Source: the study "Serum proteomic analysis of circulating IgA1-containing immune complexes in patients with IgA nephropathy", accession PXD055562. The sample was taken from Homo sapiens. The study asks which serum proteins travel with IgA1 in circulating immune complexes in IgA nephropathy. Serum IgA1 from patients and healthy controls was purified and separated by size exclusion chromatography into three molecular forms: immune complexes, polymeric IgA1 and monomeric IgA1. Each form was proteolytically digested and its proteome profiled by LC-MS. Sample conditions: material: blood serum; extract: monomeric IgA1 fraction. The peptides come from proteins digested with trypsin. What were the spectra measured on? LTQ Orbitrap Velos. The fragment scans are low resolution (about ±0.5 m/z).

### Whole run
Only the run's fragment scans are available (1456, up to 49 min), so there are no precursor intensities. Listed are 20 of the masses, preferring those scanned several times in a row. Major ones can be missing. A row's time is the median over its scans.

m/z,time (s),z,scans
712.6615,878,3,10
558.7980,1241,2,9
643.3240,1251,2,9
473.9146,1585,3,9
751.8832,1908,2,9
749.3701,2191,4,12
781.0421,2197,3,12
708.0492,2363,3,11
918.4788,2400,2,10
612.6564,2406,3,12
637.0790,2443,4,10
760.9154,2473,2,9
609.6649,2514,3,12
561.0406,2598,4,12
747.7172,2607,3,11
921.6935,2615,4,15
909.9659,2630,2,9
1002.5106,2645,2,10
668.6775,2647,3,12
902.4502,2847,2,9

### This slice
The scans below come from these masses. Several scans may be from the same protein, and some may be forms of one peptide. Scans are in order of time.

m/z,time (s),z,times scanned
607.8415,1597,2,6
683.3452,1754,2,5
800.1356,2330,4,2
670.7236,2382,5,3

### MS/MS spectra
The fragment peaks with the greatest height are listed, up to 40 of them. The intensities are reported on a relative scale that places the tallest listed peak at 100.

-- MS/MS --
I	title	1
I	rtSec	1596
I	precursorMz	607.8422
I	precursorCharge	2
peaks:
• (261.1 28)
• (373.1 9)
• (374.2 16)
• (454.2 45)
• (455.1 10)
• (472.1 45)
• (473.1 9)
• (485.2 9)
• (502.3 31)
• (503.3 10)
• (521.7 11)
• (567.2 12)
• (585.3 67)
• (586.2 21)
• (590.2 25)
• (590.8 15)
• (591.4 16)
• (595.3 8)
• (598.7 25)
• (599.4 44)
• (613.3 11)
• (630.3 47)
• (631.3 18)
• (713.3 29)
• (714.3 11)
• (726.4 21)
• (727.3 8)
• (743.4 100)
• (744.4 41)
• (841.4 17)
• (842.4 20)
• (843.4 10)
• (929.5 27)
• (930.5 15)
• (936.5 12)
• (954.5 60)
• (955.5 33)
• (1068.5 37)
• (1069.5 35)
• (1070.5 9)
Fragment matches: 373.1 (y3), 630.3 (y6), 743.4 (y7), 585.3 (b5), 842.4 (b8), 613.3 (y6-NH3), 454.2 (b4-H2O), 567.2 (b5-H2O), 472.1 (b4 or y4), 726.4 (b7-NH3 or y7-NH3), 598.7 (precursor-H2O^2), 586.2 (b5+i), 631.3 (y6+i), 744.4 (y7+i), 843.4 (b8+i)
Candidates:
1. [Acetyl]-EAKTLGTVTPR - leaning, 70%
Protein: Cyclin-dependent kinase 2-interacting protein (CINP, Q9BW66), if the peptide is right

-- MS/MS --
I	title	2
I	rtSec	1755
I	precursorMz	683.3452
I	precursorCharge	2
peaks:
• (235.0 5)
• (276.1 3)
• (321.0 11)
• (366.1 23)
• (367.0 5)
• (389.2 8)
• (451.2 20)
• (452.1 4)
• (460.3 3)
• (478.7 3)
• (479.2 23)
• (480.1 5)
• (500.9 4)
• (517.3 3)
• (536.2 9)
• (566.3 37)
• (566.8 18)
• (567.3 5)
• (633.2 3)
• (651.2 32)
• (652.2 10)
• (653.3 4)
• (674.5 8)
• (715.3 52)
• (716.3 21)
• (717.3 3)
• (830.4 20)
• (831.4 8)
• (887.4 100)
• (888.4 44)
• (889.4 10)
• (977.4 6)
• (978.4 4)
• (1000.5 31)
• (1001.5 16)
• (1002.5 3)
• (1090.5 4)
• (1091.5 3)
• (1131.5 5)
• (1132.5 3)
Fragment matches: none made
Candidates: none found

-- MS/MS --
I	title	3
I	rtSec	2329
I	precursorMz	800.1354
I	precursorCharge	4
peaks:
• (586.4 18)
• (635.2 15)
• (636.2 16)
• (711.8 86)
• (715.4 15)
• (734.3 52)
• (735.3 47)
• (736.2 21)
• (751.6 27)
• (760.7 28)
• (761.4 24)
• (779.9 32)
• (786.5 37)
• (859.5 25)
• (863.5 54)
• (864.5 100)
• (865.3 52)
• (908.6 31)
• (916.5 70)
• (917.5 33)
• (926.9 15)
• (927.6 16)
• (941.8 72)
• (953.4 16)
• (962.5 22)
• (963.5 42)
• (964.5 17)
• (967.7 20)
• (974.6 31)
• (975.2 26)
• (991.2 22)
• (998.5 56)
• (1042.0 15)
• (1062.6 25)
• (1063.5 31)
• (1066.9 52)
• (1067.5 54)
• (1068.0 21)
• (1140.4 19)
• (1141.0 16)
Fragment matches: 734.3 (y14^2), 975.2 (y18^2), 779.9 (y21^3), 991.2 (y27^3), 967.7 (b17^2), 1063.5 (y9 or b10)
Candidates:
1. NIAKDSMTVCWNRPDSDGGSEIIGYIVEK - tentative, 55%
Protein: Titin (TTN, Q8WZ42), if the peptide is right

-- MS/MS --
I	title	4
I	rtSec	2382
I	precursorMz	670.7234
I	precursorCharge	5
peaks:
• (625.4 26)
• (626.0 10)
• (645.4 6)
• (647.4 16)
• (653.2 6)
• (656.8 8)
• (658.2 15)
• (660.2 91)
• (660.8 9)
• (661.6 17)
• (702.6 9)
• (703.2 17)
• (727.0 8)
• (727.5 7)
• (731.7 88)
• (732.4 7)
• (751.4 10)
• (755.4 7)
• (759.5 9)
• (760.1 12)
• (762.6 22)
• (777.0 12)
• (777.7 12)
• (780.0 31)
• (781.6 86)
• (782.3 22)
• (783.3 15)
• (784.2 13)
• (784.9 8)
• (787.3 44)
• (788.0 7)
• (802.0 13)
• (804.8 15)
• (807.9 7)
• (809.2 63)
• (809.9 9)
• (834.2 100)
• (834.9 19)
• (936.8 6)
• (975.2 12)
Fragment matches: none made
Candidates: unidentified

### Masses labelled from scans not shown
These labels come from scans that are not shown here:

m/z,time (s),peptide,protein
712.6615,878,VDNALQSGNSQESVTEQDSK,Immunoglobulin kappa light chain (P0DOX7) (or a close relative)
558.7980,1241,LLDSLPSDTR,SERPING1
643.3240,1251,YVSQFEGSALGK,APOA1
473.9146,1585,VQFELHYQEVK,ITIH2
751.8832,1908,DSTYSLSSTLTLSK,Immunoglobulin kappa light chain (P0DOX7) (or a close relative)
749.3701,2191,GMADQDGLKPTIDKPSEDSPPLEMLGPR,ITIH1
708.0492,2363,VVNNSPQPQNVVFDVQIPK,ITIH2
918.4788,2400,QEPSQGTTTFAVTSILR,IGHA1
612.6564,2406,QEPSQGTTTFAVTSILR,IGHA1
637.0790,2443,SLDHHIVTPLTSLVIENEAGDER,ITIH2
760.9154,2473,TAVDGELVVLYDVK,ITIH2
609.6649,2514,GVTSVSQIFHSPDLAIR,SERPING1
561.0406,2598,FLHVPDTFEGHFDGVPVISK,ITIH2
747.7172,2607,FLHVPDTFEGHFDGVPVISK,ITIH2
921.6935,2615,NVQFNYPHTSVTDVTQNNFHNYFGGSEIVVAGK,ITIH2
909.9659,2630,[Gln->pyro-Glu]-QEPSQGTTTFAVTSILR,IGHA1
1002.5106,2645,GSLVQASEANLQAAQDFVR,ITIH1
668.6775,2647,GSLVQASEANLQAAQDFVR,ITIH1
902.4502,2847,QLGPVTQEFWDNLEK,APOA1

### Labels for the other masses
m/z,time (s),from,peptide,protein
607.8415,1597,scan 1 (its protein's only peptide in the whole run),[Acetyl]-EAKTLGTVTPR (uncertain),"CINP, if the peptide is right (rests on one peptide)"
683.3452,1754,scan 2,unknown,-
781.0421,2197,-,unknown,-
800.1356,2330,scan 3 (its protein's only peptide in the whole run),NIAKDSMTVCWNRPDSDGGSEIIGYIVEK (uncertain),"TTN, if the peptide is right (rests on one peptide)"
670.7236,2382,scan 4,unknown,-